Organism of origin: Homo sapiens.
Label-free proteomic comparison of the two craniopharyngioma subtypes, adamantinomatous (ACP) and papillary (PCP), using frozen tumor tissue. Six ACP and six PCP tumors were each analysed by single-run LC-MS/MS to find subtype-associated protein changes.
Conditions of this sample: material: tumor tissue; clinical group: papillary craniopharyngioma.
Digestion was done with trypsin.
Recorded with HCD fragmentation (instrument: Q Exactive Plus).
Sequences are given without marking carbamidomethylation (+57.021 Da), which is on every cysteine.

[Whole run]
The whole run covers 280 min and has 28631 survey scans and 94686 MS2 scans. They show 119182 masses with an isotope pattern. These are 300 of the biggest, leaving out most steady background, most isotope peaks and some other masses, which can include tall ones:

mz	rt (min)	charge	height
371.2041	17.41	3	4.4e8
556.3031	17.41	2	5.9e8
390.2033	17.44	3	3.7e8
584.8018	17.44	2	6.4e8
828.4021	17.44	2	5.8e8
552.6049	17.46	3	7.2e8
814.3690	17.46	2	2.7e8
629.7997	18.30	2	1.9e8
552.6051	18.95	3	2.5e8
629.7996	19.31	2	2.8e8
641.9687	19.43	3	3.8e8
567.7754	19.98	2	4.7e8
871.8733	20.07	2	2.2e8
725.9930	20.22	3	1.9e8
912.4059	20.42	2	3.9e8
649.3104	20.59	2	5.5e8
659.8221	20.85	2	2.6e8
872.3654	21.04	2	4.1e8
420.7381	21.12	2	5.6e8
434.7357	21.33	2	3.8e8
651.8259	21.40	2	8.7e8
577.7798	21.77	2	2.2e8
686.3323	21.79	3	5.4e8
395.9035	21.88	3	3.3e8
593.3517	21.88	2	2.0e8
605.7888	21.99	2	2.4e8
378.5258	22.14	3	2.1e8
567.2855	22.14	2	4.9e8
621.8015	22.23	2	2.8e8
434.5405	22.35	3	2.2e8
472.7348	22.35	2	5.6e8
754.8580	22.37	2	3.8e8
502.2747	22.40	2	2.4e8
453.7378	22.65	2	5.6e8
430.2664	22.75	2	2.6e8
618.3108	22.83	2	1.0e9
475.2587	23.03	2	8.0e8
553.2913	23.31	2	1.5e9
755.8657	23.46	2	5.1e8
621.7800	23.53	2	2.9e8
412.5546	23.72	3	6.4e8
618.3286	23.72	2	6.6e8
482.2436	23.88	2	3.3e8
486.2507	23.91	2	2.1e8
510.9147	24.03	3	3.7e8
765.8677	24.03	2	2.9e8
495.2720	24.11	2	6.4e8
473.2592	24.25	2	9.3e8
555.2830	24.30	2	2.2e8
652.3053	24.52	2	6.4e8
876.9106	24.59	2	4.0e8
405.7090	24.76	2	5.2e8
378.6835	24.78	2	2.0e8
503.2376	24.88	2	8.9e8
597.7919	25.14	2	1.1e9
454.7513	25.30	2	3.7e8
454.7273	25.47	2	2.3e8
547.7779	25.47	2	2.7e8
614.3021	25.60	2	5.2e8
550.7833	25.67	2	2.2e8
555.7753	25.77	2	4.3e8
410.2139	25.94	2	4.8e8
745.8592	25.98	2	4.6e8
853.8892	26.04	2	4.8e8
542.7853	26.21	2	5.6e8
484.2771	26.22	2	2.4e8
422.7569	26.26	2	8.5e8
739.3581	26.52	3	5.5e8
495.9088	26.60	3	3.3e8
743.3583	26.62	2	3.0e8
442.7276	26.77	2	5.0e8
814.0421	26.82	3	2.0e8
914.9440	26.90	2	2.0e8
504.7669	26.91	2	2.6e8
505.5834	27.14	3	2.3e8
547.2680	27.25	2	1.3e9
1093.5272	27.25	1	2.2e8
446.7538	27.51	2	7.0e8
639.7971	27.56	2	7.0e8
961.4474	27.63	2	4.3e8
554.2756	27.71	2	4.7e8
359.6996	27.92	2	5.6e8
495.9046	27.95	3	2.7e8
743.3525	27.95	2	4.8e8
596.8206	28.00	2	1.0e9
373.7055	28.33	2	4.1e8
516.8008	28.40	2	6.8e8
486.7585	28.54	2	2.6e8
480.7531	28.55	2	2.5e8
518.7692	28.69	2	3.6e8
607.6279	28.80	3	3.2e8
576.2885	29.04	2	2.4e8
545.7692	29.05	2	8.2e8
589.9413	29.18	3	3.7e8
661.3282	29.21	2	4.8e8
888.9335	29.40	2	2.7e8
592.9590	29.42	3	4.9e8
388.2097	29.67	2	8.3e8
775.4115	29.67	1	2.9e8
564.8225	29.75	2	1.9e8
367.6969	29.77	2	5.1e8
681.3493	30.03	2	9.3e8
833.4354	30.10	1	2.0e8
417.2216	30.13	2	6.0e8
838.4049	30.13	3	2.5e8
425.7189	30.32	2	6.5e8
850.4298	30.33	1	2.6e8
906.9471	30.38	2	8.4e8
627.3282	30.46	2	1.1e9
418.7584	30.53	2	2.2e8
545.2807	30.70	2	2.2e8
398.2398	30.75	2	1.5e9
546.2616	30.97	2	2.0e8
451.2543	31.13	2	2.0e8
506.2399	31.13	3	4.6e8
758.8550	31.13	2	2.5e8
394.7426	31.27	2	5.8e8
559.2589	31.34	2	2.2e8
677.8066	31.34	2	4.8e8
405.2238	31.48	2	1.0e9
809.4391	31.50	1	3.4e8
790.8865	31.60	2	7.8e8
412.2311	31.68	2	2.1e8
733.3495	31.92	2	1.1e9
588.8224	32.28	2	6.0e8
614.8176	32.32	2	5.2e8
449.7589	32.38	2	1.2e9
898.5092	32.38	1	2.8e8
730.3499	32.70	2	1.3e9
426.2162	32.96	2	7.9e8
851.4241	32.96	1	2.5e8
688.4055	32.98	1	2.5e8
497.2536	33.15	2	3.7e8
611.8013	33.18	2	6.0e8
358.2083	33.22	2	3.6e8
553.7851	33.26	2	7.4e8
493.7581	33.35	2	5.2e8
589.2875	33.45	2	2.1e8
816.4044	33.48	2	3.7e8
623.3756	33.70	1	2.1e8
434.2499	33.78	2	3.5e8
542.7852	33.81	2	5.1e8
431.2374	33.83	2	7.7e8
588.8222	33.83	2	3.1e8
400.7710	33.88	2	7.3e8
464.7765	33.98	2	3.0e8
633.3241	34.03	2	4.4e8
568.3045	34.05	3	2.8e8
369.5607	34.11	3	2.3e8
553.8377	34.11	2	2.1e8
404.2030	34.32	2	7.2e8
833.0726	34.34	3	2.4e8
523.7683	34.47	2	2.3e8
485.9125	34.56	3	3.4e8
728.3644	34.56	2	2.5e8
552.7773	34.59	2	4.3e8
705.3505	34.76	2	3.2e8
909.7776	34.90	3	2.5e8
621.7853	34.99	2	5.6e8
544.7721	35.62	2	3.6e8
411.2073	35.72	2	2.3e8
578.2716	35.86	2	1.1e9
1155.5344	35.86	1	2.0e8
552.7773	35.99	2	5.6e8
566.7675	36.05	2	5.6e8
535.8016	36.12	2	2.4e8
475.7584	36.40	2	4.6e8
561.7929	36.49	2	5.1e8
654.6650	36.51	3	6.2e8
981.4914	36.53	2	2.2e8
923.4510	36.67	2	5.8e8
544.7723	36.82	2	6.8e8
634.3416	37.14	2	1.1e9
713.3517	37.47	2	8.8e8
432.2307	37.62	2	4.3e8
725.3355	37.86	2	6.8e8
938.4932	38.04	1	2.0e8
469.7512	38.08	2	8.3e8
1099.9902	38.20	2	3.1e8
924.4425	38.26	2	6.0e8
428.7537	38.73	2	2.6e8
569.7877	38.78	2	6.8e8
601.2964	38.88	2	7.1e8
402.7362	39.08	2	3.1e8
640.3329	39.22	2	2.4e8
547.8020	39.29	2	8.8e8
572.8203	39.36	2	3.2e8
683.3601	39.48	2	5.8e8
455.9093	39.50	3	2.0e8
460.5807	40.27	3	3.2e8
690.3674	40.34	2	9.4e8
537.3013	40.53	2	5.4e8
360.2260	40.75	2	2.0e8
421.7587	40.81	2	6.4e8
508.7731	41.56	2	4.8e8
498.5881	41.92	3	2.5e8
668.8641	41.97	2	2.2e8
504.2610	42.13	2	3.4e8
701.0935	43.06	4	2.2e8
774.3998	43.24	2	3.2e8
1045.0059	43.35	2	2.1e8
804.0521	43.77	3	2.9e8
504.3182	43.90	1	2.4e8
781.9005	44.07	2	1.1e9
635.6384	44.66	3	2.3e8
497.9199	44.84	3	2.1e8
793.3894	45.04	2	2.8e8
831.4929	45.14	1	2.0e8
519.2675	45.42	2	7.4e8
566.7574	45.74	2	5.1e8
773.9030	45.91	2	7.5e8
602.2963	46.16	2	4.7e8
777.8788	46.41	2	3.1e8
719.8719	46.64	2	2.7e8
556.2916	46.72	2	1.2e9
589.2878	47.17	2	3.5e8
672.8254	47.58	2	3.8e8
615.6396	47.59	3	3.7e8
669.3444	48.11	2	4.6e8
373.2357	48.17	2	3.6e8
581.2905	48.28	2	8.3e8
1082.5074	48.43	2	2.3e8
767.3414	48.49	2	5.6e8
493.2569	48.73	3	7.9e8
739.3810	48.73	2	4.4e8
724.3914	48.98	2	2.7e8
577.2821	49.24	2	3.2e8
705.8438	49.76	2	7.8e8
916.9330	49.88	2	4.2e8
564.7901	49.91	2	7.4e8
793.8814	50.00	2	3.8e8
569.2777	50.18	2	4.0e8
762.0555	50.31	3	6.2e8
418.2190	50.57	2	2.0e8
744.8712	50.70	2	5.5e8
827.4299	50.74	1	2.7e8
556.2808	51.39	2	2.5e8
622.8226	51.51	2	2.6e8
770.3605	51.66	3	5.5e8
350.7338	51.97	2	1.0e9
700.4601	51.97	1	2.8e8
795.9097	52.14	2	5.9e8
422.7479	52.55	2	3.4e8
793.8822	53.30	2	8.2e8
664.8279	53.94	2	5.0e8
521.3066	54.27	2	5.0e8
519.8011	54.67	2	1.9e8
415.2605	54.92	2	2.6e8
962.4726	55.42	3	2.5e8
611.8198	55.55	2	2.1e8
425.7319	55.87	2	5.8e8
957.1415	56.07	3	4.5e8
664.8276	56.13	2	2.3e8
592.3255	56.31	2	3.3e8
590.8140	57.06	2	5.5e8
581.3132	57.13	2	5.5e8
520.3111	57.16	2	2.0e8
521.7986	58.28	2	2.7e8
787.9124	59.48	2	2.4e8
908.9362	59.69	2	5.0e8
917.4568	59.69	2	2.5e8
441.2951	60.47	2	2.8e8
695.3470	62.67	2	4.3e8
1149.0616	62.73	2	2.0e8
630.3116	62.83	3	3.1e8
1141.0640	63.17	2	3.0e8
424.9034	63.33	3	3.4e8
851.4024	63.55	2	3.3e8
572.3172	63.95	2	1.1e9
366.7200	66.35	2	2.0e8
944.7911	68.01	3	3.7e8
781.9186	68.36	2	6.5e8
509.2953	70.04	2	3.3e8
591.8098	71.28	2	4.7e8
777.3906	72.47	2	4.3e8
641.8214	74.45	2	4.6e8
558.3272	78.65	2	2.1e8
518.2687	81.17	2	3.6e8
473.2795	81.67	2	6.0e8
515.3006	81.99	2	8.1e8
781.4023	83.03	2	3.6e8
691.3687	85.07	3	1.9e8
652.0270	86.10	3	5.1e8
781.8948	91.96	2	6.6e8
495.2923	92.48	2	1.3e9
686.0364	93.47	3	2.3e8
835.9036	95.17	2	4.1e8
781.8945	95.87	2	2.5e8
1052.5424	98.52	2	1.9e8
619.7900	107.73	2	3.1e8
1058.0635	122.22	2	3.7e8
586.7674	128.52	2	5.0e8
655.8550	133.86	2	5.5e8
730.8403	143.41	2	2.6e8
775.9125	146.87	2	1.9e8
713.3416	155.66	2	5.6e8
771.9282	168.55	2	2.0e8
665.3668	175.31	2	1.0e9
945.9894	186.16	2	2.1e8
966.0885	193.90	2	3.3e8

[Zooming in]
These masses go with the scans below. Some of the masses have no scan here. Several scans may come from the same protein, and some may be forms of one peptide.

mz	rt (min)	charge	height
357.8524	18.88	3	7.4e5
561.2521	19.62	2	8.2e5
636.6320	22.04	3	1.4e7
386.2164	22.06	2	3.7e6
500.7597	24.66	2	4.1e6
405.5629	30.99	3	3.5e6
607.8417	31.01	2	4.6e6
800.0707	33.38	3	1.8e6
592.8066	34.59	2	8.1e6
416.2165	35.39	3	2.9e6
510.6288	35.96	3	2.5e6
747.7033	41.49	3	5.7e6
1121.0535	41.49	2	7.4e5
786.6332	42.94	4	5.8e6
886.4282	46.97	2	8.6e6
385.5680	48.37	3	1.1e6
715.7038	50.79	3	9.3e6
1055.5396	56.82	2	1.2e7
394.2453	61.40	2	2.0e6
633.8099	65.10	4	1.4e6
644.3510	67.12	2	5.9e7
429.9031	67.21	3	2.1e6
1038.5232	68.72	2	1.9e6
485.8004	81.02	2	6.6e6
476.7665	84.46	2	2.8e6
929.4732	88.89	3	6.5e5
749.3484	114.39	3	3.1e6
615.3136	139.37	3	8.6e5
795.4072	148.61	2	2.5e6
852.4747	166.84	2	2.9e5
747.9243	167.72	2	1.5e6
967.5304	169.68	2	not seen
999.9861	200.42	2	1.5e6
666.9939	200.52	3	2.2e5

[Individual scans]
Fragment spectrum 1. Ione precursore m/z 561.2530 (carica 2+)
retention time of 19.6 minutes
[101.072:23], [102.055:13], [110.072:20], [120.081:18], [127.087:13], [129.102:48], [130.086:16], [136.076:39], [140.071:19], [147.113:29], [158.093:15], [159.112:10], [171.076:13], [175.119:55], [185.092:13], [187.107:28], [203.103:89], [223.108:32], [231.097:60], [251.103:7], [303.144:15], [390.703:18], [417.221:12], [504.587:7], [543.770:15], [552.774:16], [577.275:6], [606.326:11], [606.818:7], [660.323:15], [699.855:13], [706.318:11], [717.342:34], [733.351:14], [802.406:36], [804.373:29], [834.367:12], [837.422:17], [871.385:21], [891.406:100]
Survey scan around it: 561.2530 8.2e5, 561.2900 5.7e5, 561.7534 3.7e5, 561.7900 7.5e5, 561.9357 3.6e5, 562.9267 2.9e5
Fragment matches: 101.072 = immonium Q, 102.055 = immonium E, 158.093 = y1-NH3, 175.119 = y1, 203.103 = a2, 231.097 = b2, 417.221 = y3, 660.323 = y5, 717.342 = y6, 804.373 = y7, 891.406 = y8
What it could be:
1. TESSGGWQNR (99%)
Source protein: C-type mannose receptor 2 (MRC2, Q9UBG0)

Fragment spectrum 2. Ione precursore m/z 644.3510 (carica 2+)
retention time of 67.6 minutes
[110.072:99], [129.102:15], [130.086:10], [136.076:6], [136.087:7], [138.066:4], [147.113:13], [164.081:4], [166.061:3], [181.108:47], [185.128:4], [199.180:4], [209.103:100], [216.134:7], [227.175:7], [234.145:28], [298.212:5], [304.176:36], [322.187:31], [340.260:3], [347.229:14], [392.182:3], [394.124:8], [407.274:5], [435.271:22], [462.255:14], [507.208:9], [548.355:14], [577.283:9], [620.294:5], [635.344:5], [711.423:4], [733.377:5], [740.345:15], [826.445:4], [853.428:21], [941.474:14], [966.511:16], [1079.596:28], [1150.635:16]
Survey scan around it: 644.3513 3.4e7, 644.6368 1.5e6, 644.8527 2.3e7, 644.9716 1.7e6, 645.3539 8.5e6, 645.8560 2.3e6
Fragment matches: 110.072 = immonium H, 129.102 = y1-H2O, 130.086 = y1-NH3, 136.076 = immonium Y, 147.113 = y1, 181.108 = a2, 185.128 = int. AL, 199.180 = int. LI-CO, 209.103 = b2, 216.134 = y2-H2O, 227.175 = int. LI, 234.145 = y2, 298.212 = int. ALI, 304.176 = b3-H2O, 322.187 = b3, 340.260 = int. LII, 347.229 = y3, 392.182 = int. IYD, 394.124 = int. YDD, 407.274 = a4, 435.271 = b4, 462.255 = y4, 507.208 = int. IYDD, 548.355 = b5, 577.283 = y5, 635.344 = p-H2O^2, 711.423 = b6, 740.345 = y6, 826.445 = b7, 853.428 = y7, 941.474 = b8, 966.511 = y8, 1079.596 = y9, 1150.635 = y10
What it could be:
1. HALIIYDDLSK (99%)
Source protein: ATP synthase F(1) complex subunit alpha, mitochondrial (ATP5F1A, P25705)

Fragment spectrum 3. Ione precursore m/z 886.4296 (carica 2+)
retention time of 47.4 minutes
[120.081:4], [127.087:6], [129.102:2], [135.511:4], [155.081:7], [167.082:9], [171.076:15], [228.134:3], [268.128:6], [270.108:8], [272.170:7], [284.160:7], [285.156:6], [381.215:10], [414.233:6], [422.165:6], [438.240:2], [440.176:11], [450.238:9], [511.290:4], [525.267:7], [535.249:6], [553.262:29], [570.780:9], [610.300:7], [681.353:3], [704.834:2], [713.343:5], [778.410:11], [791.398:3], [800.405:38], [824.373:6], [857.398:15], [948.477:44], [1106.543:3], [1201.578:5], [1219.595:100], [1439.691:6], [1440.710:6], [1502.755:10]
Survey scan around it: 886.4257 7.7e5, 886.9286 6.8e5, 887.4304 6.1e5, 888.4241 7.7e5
Fragment matches: 127.087 = int. GP-CO, 129.102 = y1-H2O, 155.081 = int. GP, 171.076 = int. P(ox)G, 268.128 = int. GPP(ox), 270.108 = b3, 284.160 = y3-NH3, 381.215 = int. PP(ox)GL, 414.233 = y4, 422.165 = b5-H2O, 440.176 = b5, 511.290 = y5, 525.267 = y11^2, 535.249 = b6-H2O, 553.262 = b6, 610.300 = y13^2, 681.353 = y7, 778.410 = y8, 791.398 = y17-H2O^2, 800.405 = y17^2, 824.373 = b9, 948.477 = y10, 1106.543 = y12, 1201.578 = y13-H2O, 1219.595 = y13, 1502.755 = y16
What it could be:
1. DGPP(ox)GLP(ox)GTP(ox)GPP(ox)GPP(ox)GPK (70%)
2. other (30%)
Source protein: Collagen alpha-1(VII) chain (COL7A1, Q02388), if the peptide is right

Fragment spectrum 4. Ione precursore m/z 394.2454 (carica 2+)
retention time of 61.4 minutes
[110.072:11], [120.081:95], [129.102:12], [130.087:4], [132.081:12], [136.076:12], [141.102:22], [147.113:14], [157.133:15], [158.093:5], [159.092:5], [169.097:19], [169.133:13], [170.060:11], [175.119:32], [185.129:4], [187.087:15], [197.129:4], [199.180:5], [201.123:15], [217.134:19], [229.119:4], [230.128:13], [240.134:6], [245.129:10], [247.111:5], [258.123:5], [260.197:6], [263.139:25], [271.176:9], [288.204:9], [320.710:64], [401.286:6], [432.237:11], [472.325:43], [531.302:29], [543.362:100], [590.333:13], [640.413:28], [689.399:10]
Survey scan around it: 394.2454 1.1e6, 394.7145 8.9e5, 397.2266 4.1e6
Fragment matches: 120.081 = immonium F, 141.102 = int. PA-CO, 157.133 = int. AI-CO, 158.093 = y1-NH3, 169.097 = int. PA, 175.119 = y1, 185.129 = int. AI, 217.134 = a2, 240.134 = int. PAA, 245.129 = b2, 271.176 = y2-NH3, 288.204 = y2, 320.710 = y6^2, 401.286 = y3, 472.325 = y4, 543.362 = y5, 640.413 = y6
What it could be:
1. FPAAILR (50%)
2. FPAALLR (50%)
The I/L forms fit the peaks equally well.
Source protein: Probable ATP-dependent RNA helicase DDX41 (DDX41, Q9UJV9) (or a close relative)

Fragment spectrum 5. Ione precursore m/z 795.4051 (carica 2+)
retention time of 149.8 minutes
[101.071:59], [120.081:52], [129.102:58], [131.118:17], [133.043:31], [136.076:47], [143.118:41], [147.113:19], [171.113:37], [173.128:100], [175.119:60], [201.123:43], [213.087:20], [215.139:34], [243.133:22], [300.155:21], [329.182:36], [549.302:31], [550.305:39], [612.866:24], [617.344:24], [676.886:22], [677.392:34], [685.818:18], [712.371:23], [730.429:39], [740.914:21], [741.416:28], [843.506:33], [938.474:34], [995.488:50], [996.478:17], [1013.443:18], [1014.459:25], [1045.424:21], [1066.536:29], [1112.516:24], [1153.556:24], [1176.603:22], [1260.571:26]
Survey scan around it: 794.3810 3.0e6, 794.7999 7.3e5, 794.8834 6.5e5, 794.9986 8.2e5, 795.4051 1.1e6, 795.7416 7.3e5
Fragment matches: nothing assigned
What it could be: no confident match

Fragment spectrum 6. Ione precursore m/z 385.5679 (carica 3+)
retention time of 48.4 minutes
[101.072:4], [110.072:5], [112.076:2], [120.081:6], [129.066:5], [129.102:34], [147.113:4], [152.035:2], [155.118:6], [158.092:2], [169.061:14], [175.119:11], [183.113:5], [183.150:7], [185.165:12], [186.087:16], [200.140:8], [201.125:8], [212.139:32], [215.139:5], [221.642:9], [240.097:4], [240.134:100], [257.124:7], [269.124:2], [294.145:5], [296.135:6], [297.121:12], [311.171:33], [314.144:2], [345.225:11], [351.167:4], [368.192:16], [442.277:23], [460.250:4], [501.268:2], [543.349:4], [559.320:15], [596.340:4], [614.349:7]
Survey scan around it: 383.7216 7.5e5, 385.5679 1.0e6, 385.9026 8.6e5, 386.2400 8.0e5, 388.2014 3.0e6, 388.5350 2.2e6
Fragment matches: 158.092 = y1-NH3, 175.119 = y1, 183.113 = b2-NH3, 200.140 = b2, 221.642 = y4^2, 345.225 = y3, 442.277 = y4, 501.268 = b5, 596.340 = b6-H2O, 614.349 = b6
What it could be:
1. KAVDSLVPIGR (99%)
Source protein: ATP synthase F(1) complex subunit alpha, mitochondrial (ATP5F1A, P25705)

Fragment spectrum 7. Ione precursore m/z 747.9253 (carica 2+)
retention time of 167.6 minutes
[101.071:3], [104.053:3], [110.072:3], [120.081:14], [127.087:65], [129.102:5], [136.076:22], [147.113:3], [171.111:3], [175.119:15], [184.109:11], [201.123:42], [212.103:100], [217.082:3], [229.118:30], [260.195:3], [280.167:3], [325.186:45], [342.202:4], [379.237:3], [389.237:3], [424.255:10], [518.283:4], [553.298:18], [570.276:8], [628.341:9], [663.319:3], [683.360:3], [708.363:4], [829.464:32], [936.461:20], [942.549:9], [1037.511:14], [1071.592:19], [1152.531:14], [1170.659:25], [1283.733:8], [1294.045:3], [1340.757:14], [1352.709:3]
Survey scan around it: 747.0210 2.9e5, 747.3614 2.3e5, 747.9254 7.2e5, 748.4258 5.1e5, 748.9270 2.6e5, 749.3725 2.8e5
Fragment matches: 120.081 = immonium F, 127.087 = a2, 129.102 = y1-H2O, 147.113 = y1, 212.103 = int. GPG, 260.195 = y2, 325.186 = b4, 389.237 = y3, 942.549 = y8-NH3, 1170.659 = y11, 1340.757 = y13
What it could be:
1. GPLGPGGRGPIFELK (75%)
2. GPGLPGGRGPIFELK (15%)
These differ by one swap of neighbours.
Source protein: Cell death regulator Aven (AVEN, Q9NQS1), if the peptide is right

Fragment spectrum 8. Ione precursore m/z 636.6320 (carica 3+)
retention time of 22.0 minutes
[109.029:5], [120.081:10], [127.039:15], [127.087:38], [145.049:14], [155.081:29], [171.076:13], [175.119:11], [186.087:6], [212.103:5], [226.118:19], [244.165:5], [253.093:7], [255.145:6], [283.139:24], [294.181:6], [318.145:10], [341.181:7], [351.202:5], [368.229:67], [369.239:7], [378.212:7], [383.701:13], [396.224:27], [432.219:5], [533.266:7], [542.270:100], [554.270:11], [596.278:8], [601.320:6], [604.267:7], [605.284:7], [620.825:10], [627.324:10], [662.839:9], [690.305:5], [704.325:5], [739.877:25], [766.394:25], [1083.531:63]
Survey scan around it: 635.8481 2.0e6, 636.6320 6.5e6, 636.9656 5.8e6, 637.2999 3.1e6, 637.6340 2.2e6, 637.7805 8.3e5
Fragment matches: nothing assigned
What it could be: no confident match

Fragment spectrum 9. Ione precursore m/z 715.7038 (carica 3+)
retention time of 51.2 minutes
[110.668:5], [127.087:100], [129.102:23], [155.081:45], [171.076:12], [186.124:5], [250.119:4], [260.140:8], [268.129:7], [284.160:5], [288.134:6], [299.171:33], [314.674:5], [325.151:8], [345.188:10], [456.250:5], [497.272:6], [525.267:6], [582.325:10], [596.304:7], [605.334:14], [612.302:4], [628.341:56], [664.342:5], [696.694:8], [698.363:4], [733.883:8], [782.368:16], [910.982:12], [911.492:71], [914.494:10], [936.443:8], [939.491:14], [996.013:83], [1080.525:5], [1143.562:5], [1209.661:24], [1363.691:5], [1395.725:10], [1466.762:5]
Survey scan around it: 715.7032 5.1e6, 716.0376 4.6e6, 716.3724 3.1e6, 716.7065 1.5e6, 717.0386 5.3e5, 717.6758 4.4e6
Fragment matches: 127.087 = a2, 155.081 = b2, 171.076 = int. P(ox)G, 186.124 = int. GK, 250.119 = b3-H2O, 268.129 = b3, 284.160 = int. P(ox)GI, 299.171 = int. P(ox)GK, 314.674 = y6^2, 325.151 = b4, 345.188 = y3, 456.250 = y9^2, 525.267 = int. P(ox)GPSGL, 582.325 = int. P(ox)GKP(ox)GI, 605.334 = y12^2, 628.341 = y6, 664.342 = y21^3, 696.694 = y22^3, 698.363 = y14^2, 733.883 = y15^2, 910.982 = y19^2, 911.492 = y9, 936.443 = b11, 939.491 = y20^2, 996.013 = y21^2, 1209.661 = y12, 1395.725 = y14, 1466.762 = y15
What it could be:
1. GPP(ox)GPSGLAGEP(ox)GKP(ox)GIP(ox)GLP(ox)GR (40%)
2. other (60%)
Source protein: Collagen alpha-1(VII) chain (COL7A1, Q02388), if the peptide is right

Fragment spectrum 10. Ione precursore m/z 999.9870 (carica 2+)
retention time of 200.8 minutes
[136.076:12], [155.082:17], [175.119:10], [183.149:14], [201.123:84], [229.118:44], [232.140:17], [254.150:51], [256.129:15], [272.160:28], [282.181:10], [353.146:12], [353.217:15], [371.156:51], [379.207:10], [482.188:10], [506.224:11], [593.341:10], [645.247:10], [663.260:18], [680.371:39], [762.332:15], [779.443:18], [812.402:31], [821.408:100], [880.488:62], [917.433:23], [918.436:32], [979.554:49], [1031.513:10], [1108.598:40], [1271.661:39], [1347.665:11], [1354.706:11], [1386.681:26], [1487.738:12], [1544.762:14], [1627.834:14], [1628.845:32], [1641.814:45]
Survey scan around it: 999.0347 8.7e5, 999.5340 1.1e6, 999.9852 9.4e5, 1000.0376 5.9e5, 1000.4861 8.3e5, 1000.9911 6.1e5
Fragment matches: 136.076 = immonium Y, 155.082 = int. PG, 175.119 = y1, 201.123 = a2, 229.118 = b2, 232.140 = y2, 256.129 = int. PGT, 371.156 = int. PGTD, 379.207 = y3, 593.341 = y5, 663.260 = int. PGTDYE, 680.371 = y6, 779.443 = y7, 812.402 = y15-H2O^2, 821.408 = y15^2, 880.488 = y8, 979.554 = y9, 1108.598 = y10, 1271.661 = y11, 1386.681 = y12, 1487.738 = y13, 1544.762 = y14, 1641.814 = y15
What it could be:
1. DLEPGTDYEVTVSTLFGR (99%)
Source protein: Collagen alpha-1(VII) chain (COL7A1, Q02388)

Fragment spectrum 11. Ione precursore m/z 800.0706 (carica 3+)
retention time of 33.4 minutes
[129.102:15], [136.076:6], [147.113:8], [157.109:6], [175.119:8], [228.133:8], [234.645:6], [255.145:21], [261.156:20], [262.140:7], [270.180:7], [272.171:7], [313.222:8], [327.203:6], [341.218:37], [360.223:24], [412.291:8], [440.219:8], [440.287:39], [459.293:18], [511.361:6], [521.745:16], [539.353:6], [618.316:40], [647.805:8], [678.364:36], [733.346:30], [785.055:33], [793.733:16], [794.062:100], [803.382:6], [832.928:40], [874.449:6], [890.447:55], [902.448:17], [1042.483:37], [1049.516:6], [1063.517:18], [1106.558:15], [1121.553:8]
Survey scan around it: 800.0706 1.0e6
Fragment matches: 157.109 = y1-H2O, 175.119 = y1, 255.145 = y2-NH3, 272.171 = y2, 521.745 = y10^2, 618.316 = y6, 678.364 = b13^2, 733.346 = y7, 793.733 = p-H2O^3, 794.062 = p-NH3^3, 803.382 = b8, 832.928 = b16^2, 890.447 = b17^2, 902.448 = b9, 1042.483 = y10, 1063.517 = b21^2
What it could be:
1. RVCTTAGGVPVTRPPDDSTSAPR as its M+1 isotope (90%)
Source protein: Collagen alpha-1(VII) chain (COL7A1, Q02388)

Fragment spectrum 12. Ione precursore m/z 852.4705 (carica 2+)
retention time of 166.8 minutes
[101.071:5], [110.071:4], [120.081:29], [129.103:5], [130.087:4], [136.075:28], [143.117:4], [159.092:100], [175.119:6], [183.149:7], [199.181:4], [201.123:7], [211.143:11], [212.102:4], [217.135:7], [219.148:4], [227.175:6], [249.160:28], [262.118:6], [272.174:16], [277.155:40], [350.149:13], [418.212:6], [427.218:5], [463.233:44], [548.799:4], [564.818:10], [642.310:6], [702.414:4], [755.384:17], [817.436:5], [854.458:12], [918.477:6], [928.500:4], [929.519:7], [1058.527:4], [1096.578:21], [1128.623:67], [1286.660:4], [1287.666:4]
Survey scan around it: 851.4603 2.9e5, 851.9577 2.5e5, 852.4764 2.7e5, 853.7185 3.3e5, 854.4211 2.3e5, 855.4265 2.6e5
Fragment matches: 101.071 = immonium Q, 129.103 = y1-H2O, 130.087 = y1-NH3, 136.075 = immonium Y, 159.092 = immonium W, 183.149 = int. LP-CO, 211.143 = int. LP, 249.160 = a2, 277.155 = b2, 350.149 = int. YW, 427.218 = int. PLTD, 463.233 = b3, 564.818 = y10^2, 642.310 = int. PLTDSQ, 702.414 = y6, 817.436 = y7, 918.477 = y8, 1128.623 = y10
What it could be:
1. IYWLPLTDSQIVQK (90%)
Source protein: Apoptotic chromatin condensation inducer in the nucleus (ACIN1, Q9UKV3)

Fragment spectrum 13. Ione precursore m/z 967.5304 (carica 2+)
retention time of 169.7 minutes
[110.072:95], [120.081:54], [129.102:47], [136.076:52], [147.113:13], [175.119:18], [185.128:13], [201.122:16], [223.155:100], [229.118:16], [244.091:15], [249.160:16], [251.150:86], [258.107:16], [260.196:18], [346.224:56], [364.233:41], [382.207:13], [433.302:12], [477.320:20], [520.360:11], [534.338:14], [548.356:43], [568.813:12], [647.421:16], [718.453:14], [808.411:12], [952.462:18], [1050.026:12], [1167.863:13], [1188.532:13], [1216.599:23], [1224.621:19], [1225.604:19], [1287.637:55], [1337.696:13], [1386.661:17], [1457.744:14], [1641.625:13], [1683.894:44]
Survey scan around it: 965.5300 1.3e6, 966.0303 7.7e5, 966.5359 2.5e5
Fragment matches: 110.072 = immonium H, 129.102 = y1-H2O, 147.113 = y1, 185.128 = int. LA, 201.122 = int. LN(deam)-CO, 223.155 = a2, 229.118 = int. LN(deam), 244.091 = int. N(deam)Q, 251.150 = b2, 260.196 = y2, 346.224 = b3-H2O, 364.233 = b3, 477.320 = b4, 520.360 = a5, 548.356 = b5, 647.421 = b6, 718.453 = b7, 1216.599 = y10, 1287.637 = y11, 1457.744 = y13, 1683.894 = y15
What it could be:
1. HILLAVANDEELN(deam)QLLK (45%)
2. HILLAVAN(deam)DEELNQLLK (35%)
3. HILLAVANDEELNQ(deam)LLK (10%)
Same sequence; the site is what is uncertain.
Source protein: Core histone macro-H2A.1 (MACROH2A1, O75367) (or a close relative)

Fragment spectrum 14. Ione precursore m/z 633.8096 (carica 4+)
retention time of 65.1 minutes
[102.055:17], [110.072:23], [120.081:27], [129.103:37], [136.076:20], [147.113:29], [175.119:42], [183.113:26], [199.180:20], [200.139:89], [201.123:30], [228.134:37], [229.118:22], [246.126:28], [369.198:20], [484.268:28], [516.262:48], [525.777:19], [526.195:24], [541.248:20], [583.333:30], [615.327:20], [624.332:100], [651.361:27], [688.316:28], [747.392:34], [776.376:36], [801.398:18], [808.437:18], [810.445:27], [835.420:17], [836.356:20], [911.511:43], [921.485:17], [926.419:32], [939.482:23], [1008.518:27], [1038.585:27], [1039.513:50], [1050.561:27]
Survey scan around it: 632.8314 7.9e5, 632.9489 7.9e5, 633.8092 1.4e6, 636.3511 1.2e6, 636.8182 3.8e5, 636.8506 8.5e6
Fragment matches: 110.072 = immonium H, 136.076 = immonium Y, 175.119 = y1, 228.134 = y6^3, 484.268 = y4, 516.262 = b4, 583.333 = y5, 747.392 = y15^2, 776.376 = b6, 911.511 = y9
What it could be:
1. IRDMPYM(ox)DPSGNNLGTAVVTAHR as its M+1 isotope (75%)
2. IRDMPYMDP(ox)SGNNLGTAVVTAHR as its M+1 isotope (10%)
3. other (15%)
Same sequence; the site is what is uncertain.
Source protein: Collagen alpha-1(VII) chain (COL7A1, Q02388)

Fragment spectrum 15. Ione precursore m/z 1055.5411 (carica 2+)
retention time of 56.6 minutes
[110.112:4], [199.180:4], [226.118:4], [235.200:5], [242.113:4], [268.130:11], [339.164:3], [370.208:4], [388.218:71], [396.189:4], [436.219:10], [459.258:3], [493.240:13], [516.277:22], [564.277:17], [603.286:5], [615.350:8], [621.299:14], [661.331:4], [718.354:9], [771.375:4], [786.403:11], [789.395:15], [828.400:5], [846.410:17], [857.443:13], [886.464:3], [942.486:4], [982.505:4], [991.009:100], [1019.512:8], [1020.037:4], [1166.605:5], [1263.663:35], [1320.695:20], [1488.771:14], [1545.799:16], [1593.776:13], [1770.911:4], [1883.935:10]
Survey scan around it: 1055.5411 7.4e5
Fragment matches: nothing assigned
What it could be: not identified

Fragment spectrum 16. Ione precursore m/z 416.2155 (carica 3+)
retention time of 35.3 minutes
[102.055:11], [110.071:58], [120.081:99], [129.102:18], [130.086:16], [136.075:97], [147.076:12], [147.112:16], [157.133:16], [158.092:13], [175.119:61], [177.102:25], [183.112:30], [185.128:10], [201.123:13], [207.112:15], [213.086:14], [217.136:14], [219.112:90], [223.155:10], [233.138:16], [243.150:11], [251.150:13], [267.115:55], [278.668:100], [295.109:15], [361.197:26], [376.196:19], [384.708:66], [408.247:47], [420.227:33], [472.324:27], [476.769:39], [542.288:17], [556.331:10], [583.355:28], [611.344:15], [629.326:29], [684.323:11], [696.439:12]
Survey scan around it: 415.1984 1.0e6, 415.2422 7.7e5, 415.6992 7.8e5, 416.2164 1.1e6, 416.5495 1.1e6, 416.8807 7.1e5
Fragment matches: 136.075 = immonium Y, 157.133 = int. LA-CO, 158.092 = y1-NH3, 175.119 = y1, 185.128 = int. LA, 213.086 = int. PD, 243.150 = y4^2, 267.115 = a2, 278.668 = y5^2, 295.109 = b2, 376.196 = y7-NH3^2, 384.708 = y7^2, 420.227 = y8^2, 476.769 = y9^2, 542.288 = y10^2, 556.331 = y5
What it could be:
1. YMLAPDAPGRR (99%)
Source protein: Collagen alpha-1(VII) chain (COL7A1, Q02388)

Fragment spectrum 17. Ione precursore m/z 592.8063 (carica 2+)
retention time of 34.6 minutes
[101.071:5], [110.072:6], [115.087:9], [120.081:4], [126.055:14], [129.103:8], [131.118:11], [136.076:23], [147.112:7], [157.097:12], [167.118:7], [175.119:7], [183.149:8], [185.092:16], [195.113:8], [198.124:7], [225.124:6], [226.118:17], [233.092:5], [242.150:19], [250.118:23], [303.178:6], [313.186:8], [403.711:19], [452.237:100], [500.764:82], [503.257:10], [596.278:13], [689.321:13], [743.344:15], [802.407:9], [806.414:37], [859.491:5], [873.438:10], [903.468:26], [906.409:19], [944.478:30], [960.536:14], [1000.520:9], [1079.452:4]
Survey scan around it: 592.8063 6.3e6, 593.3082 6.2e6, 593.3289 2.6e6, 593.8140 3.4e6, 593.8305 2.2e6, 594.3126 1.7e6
Fragment matches: 129.103 = y1-H2O, 147.112 = y1, 157.097 = a2, 167.118 = int. PP-CO, 185.092 = b2, 195.113 = int. PP, 403.711 = y8^2, 452.237 = y9^2, 500.764 = y10^2, 806.414 = y8, 903.468 = y9, 1000.520 = y10
What it could be:
1. PSPPPVTTSSSK (50%)
2. other (50%)
Source protein: Sickle tail protein homolog (KIAA1217, Q5T5P2), if the peptide is right

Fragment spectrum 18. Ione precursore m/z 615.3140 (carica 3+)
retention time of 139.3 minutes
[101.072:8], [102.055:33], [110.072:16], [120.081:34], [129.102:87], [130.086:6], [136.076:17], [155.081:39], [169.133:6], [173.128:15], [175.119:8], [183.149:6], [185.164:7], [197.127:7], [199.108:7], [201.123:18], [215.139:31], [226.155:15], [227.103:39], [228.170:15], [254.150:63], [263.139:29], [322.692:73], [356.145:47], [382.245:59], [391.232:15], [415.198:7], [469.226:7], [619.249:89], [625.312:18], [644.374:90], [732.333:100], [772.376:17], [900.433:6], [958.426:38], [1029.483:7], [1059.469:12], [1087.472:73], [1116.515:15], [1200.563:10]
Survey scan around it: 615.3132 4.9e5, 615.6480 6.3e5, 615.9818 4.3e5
Fragment matches: 102.055 = immonium E, 120.081 = immonium F, 155.081 = int. PG, 199.108 = int. PE-CO, 226.155 = int. KP, 227.103 = int. PE, 228.170 = int. VK, 254.150 = int. PGV, 263.139 = y2, 322.692 = y6^2, 356.145 = int. PEE, 382.245 = int. PGVK, 391.232 = y3, 415.198 = b7^2, 469.226 = int. LPEE, 619.249 = b5, 644.374 = y6, 732.333 = b6, 958.426 = b8, 1087.472 = b9, 1200.563 = b10
What it could be:
1. RDTMDLPEELPGVKPF (99%)
Source protein: Methylmalonyl-CoA mutase, mitochondrial (MMUT, P22033)

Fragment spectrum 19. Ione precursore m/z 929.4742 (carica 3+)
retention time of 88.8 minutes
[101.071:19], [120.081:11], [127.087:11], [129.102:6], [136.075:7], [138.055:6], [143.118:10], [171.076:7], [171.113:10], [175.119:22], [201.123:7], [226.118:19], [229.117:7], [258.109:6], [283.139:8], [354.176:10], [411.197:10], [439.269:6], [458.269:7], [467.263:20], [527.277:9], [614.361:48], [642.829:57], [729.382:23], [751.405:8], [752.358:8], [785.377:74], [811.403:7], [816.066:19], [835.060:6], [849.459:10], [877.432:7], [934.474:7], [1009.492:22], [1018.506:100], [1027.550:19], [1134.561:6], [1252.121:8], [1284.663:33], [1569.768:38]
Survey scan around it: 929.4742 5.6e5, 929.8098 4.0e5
Fragment matches: 101.071 = immonium Q, 143.118 = a2, 171.076 = int. P(ox)G, 171.113 = b2, 175.119 = y1, 226.118 = int. PQ, 258.109 = int. P(ox)GS, 283.139 = int. GPQ, 354.176 = int. QPGA, 411.197 = int. PQGQ, 458.269 = y4, 467.263 = int. PGAAGI, 614.361 = y6, 642.829 = y13^2, 729.382 = y7, 751.405 = b8, 785.377 = y16^2, 1009.492 = y22-H2O^2, 1018.506 = y22^2, 1027.550 = y10, 1252.121 = y27^2, 1284.663 = y13, 1569.768 = y16
What it could be:
1. GLLGPQGQPGAAGIP(ox)GDP(ox)GSP(ox)GKDGVP(ox)GIR (40%)
2. other (60%)
Source protein: Collagen alpha-1(VII) chain (COL7A1, Q02388), if the peptide is right

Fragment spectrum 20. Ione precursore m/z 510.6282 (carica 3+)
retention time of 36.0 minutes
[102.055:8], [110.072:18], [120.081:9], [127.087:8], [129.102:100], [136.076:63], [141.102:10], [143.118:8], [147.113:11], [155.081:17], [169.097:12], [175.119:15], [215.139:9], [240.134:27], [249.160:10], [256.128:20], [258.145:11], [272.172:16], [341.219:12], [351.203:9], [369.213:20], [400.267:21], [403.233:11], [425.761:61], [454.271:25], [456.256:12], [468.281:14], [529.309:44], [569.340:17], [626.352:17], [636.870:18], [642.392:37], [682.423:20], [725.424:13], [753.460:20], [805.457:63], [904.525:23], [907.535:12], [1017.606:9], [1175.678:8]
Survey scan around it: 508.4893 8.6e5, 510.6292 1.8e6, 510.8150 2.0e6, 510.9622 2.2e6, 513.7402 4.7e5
Fragment matches: 102.055 = immonium E, 127.087 = int. PG-CO, 136.076 = immonium Y, 155.081 = int. PG, 169.097 = b3-H2O^2, 175.119 = y1, 215.139 = int. TL, 240.134 = b2-H2O, 256.128 = int. PGT, 258.145 = b2, 272.172 = y2, 369.213 = int. PGTL, 400.267 = y3, 403.233 = y6^2, 468.281 = int. IEKP, 529.309 = y4, 626.352 = b6, 636.870 = y11^2, 642.392 = y5, 725.424 = b7, 805.457 = y6, 904.525 = y7, 1017.606 = y8, 1175.678 = y10
What it could be:
1. KEPGTLVYIEKPR (99%)
Source protein: Sickle tail protein homolog (KIAA1217, Q5T5P2)

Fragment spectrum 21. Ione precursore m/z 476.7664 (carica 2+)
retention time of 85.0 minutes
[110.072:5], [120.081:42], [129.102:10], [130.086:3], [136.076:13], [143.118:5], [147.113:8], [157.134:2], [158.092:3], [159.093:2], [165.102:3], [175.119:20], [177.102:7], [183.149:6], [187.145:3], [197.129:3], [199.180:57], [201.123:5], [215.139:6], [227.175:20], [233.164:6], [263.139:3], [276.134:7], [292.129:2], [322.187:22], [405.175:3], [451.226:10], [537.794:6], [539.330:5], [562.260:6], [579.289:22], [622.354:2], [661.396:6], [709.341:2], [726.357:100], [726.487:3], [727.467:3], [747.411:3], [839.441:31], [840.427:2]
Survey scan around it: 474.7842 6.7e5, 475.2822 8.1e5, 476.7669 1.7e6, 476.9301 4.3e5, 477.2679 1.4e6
Fragment matches: 120.081 = immonium F, 158.092 = y1-NH3, 175.119 = y1, 199.180 = a2, 227.175 = b2, 276.134 = int. FQ, 322.187 = y2, 405.175 = int. FQE, 451.226 = y3, 562.260 = y4-NH3, 579.289 = y4, 726.357 = y5, 839.441 = y6
What it could be:
1. ILFQEFR (99%)
Source protein: Myosin-14 (MYH14, Q7Z406)

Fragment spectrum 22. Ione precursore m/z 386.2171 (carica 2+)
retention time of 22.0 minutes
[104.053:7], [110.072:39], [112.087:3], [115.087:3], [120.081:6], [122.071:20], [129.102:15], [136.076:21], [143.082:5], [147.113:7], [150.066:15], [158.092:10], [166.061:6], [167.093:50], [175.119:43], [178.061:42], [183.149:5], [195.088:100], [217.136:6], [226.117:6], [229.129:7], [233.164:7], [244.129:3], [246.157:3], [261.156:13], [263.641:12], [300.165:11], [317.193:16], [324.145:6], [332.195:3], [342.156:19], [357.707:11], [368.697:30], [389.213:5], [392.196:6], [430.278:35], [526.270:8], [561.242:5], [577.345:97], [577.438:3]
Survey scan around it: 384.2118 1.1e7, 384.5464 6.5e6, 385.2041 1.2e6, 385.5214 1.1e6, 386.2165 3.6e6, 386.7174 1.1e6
Fragment matches: 110.072 = immonium H, 112.087 = immonium R-NH3, 115.087 = int. AA-CO, 120.081 = immonium F, 143.082 = int. AA, 158.092 = y1-NH3, 167.093 = a2, 175.119 = y1, 195.088 = b2, 229.129 = y2-NH3, 246.157 = y2, 263.641 = b5^2, 300.165 = y3-NH3, 317.193 = y3, 324.145 = b3-H2O, 332.195 = int. FIA, 342.156 = b3, 357.707 = y6^2, 430.278 = y4, 577.345 = y5
What it could be:
1. GHFIAAR (99%)
Source protein: UDP-N-acetylglucosamine--dolichyl-phosphate N-acetylglucosaminephosphotransferase (DPAGT1, Q9H3H5)

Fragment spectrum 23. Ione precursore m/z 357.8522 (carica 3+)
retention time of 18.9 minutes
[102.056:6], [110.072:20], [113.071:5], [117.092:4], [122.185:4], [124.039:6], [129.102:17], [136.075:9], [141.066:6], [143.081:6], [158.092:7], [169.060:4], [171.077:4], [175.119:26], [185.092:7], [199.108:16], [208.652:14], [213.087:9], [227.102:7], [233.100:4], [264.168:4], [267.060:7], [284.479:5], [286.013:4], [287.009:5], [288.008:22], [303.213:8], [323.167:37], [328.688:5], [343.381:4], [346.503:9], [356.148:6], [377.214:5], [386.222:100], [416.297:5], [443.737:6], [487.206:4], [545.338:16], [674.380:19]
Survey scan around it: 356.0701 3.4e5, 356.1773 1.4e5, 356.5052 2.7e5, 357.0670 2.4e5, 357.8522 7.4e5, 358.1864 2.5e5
Fragment matches: 102.056 = immonium E, 158.092 = a2, 169.060 = b2-NH3, 175.119 = y1, 185.092 = int. DP-CO, 199.108 = int. PE-CO, 208.652 = y3^2, 213.087 = int. DP, 227.102 = int. PE, 264.168 = y4-H2O^2, 303.213 = y2, 328.688 = y5-H2O^2, 377.214 = y6-H2O^2, 386.222 = y6^2, 416.297 = y3, 443.737 = y7^2, 545.338 = y4, 674.380 = y5
What it could be:
1. NADPEELKR (99%)
Source protein: Collagen alpha-1(VII) chain (COL7A1, Q02388)

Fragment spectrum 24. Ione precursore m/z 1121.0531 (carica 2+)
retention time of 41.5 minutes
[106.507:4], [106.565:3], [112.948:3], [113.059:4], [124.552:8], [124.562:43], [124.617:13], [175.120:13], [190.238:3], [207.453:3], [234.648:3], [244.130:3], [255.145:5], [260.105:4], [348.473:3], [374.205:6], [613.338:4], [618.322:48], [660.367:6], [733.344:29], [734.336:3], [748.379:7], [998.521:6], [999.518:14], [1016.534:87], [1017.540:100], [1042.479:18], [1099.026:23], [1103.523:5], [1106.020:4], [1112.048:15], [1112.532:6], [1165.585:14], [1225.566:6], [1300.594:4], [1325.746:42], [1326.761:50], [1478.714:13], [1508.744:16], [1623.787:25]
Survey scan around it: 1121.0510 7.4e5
Fragment matches: 175.120 = y1, 255.145 = y2-NH3, 260.105 = b2, 618.322 = y6, 733.344 = y7, 748.379 = y14^2, 1042.479 = y10, 1112.048 = p-H2O^2, 1112.532 = p-NH3^2, 1478.714 = y14-NH3, 1508.744 = b15, 1623.787 = b16
What it could be:
1. VCTTAGGVPVTRPPDDSTSAPR (90%)
Source protein: Collagen alpha-1(VII) chain (COL7A1, Q02388)

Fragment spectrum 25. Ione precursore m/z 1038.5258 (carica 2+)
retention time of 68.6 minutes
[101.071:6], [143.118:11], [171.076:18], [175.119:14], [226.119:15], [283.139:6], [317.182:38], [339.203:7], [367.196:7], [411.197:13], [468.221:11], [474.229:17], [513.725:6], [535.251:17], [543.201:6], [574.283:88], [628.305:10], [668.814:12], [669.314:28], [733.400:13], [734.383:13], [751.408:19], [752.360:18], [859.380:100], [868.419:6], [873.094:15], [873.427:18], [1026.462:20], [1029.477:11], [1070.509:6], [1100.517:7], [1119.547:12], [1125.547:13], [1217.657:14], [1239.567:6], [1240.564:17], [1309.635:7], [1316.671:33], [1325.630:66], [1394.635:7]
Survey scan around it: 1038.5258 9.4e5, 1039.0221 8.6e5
Fragment matches: 101.071 = immonium Q, 143.118 = a2, 171.076 = int. P(ox)G, 226.119 = int. PQ, 283.139 = int. GPQ, 317.182 = y3, 411.197 = int. PQGQ, 543.201 = int. P(ox)GDP(ox)GS, 574.283 = y6, 733.400 = b8-H2O, 734.383 = b8-NH3, 751.408 = b8, 859.380 = y9, 868.419 = y19^2, 1029.477 = y11, 1100.517 = y12, 1217.657 = b14, 1325.630 = y15
What it could be:
1. GLLGPQGQPGAAGIP(ox)GDP(ox)GSP(ox)GK (40%)
2. other (60%)
Source protein: Collagen alpha-1(VII) chain (COL7A1, Q02388), if the peptide is right

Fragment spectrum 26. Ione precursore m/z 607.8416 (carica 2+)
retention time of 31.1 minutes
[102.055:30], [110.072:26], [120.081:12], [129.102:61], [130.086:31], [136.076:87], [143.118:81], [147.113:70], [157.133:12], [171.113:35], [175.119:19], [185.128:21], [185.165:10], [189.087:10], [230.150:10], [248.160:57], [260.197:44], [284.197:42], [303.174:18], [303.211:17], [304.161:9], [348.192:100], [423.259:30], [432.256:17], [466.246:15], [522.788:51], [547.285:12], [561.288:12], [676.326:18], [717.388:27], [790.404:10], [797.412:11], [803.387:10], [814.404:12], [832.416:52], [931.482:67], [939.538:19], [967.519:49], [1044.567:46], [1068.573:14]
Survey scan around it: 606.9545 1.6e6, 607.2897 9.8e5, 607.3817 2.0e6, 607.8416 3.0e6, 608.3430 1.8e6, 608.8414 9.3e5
Fragment matches: 102.055 = immonium E, 129.102 = y1-H2O, 130.086 = y1-NH3, 143.118 = a2, 147.113 = y1, 171.113 = b2, 230.150 = y2-H2O, 248.160 = y2, 284.197 = b3, 466.246 = y8^2, 522.788 = y9^2, 561.288 = y5, 717.388 = y6, 814.404 = y7-H2O, 832.416 = y7, 931.482 = y8, 967.519 = b9, 1044.567 = y9, 1068.573 = b10
What it could be:
1. GLLVDRPSETK (99%)
Source protein: Apoptotic chromatin condensation inducer in the nucleus (ACIN1, Q9UKV3)

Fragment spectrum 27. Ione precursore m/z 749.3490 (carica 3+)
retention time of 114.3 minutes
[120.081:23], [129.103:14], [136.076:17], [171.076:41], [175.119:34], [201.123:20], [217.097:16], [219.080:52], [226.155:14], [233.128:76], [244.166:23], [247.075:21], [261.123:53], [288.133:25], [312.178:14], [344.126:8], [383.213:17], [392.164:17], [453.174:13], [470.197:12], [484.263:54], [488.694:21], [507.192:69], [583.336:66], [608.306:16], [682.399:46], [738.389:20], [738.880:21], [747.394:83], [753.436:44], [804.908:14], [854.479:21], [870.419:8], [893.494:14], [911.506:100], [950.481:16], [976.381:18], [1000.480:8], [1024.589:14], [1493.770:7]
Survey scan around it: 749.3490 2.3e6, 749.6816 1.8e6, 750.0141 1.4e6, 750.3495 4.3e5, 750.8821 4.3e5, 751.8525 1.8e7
Fragment matches: 136.076 = immonium Y, 175.119 = y1, 201.123 = int. VT, 219.080 = a2, 233.128 = int. PY-CO, 247.075 = b2, 261.123 = int. PY, 312.178 = y2, 344.126 = b3, 383.213 = y3, 392.164 = int. MPY, 470.197 = int. PSGNN, 484.263 = y4, 507.192 = b4, 583.336 = y5, 682.399 = y6, 738.389 = y15-H2O^2, 738.880 = y15-NH3^2, 747.394 = y15^2, 753.436 = y7, 804.908 = y16^2, 854.479 = y8, 870.419 = y17^2, 893.494 = y9-H2O, 911.506 = y9, 1000.480 = y19^2, 1024.589 = y10, 1493.770 = y15
What it could be:
1. DMPYMDPSGNNLGTAVVTAHR (99%)
Source protein: Collagen alpha-1(VII) chain (COL7A1, Q02388)

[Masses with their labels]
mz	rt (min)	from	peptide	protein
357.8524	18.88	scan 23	NADPEELKR	COL7A1
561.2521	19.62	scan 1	TESSGGWQNR	MRC2
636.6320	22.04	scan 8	unassigned	-
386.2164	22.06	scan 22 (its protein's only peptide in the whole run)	GHFIAAR	DPAGT1 (rests on one peptide)
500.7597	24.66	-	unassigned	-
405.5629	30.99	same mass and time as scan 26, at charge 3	GLLVDRPSETK	ACIN1
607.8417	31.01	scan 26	GLLVDRPSETK	ACIN1
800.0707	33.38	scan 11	RVCTTAGGVPVTRPPDDSTSAPR as its M+1 isotope	COL7A1
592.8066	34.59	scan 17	PSPPPVTTSSSK (only a guess)	KIAA1217, if the peptide is right
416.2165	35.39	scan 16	YMLAPDAPGRR	COL7A1
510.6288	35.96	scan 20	KEPGTLVYIEKPR	KIAA1217
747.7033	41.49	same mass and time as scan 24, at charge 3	VCTTAGGVPVTRPPDDSTSAPR	COL7A1
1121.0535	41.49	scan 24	VCTTAGGVPVTRPPDDSTSAPR	COL7A1
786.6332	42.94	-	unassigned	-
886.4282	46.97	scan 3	DGPP(ox)GLP(ox)GTP(ox)GPP(ox)GPP(ox)GPK (uncertain)	COL7A1, if the peptide is right
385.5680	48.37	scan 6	KAVDSLVPIGR	ATP5F1A
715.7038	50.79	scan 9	GPP(ox)GPSGLAGEP(ox)GKP(ox)GIP(ox)GLP(ox)GR (only a guess)	COL7A1, if the peptide is right
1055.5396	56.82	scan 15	unassigned	-
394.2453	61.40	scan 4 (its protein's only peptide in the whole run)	FPAAILR (I or L uncertain)	DDX41 (or a close relative) (rests on one peptide)
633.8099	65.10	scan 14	IRDMPYM(ox)DPSGNNLGTAVVTAHR as its M+1 isotope (site uncertain)	COL7A1
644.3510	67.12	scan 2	HALIIYDDLSK	ATP5F1A
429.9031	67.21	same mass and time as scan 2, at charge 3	HALIIYDDLSK	ATP5F1A
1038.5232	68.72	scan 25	GLLGPQGQPGAAGIP(ox)GDP(ox)GSP(ox)GK (only a guess)	COL7A1, if the peptide is right
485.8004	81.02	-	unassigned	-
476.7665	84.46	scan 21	ILFQEFR	MYH14
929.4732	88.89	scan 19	GLLGPQGQPGAAGIP(ox)GDP(ox)GSP(ox)GKDGVP(ox)GIR (only a guess)	COL7A1, if the peptide is right
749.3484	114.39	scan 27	DMPYMDPSGNNLGTAVVTAHR	COL7A1
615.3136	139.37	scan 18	RDTMDLPEELPGVKPF	MMUT
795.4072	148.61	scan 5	unassigned	-
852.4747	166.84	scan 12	IYWLPLTDSQIVQK	ACIN1
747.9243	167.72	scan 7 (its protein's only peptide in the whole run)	GPLGPGGRGPIFELK (uncertain)	AVEN, if the peptide is right (rests on one peptide)
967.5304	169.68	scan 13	HILLAVANDEELN(deam)QLLK (site uncertain)	MACROH2A1 (or a close relative)
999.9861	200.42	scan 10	DLEPGTDYEVTVSTLFGR	COL7A1
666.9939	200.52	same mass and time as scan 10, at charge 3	DLEPGTDYEVTVSTLFGR	COL7A1

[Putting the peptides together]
- Scans 2 and 6: 2 peptides of ATP synthase F(1) complex subunit alpha, mitochondrial (ATP5F1A, P25705). These scans cover residues 194-204 and 306-316 of its 553 residues.
- Scans 10, 11, 14, 16, 23, 24 and 27: 7 peptides of Collagen alpha-1(VII) chain (COL7A1, Q02388). These scans cover residues 177-185, 214-236, 384-401 and 1121-1154 of its 2944 residues. Scans 3, 9, 19 and 25 may belong here too.
- Scans 12 and 26: 2 peptides of Apoptotic chromatin condensation inducer in the nucleus (ACIN1, Q9UKV3). These scans cover residues 1097-1107 and 1224-1237 of its 1341 residues.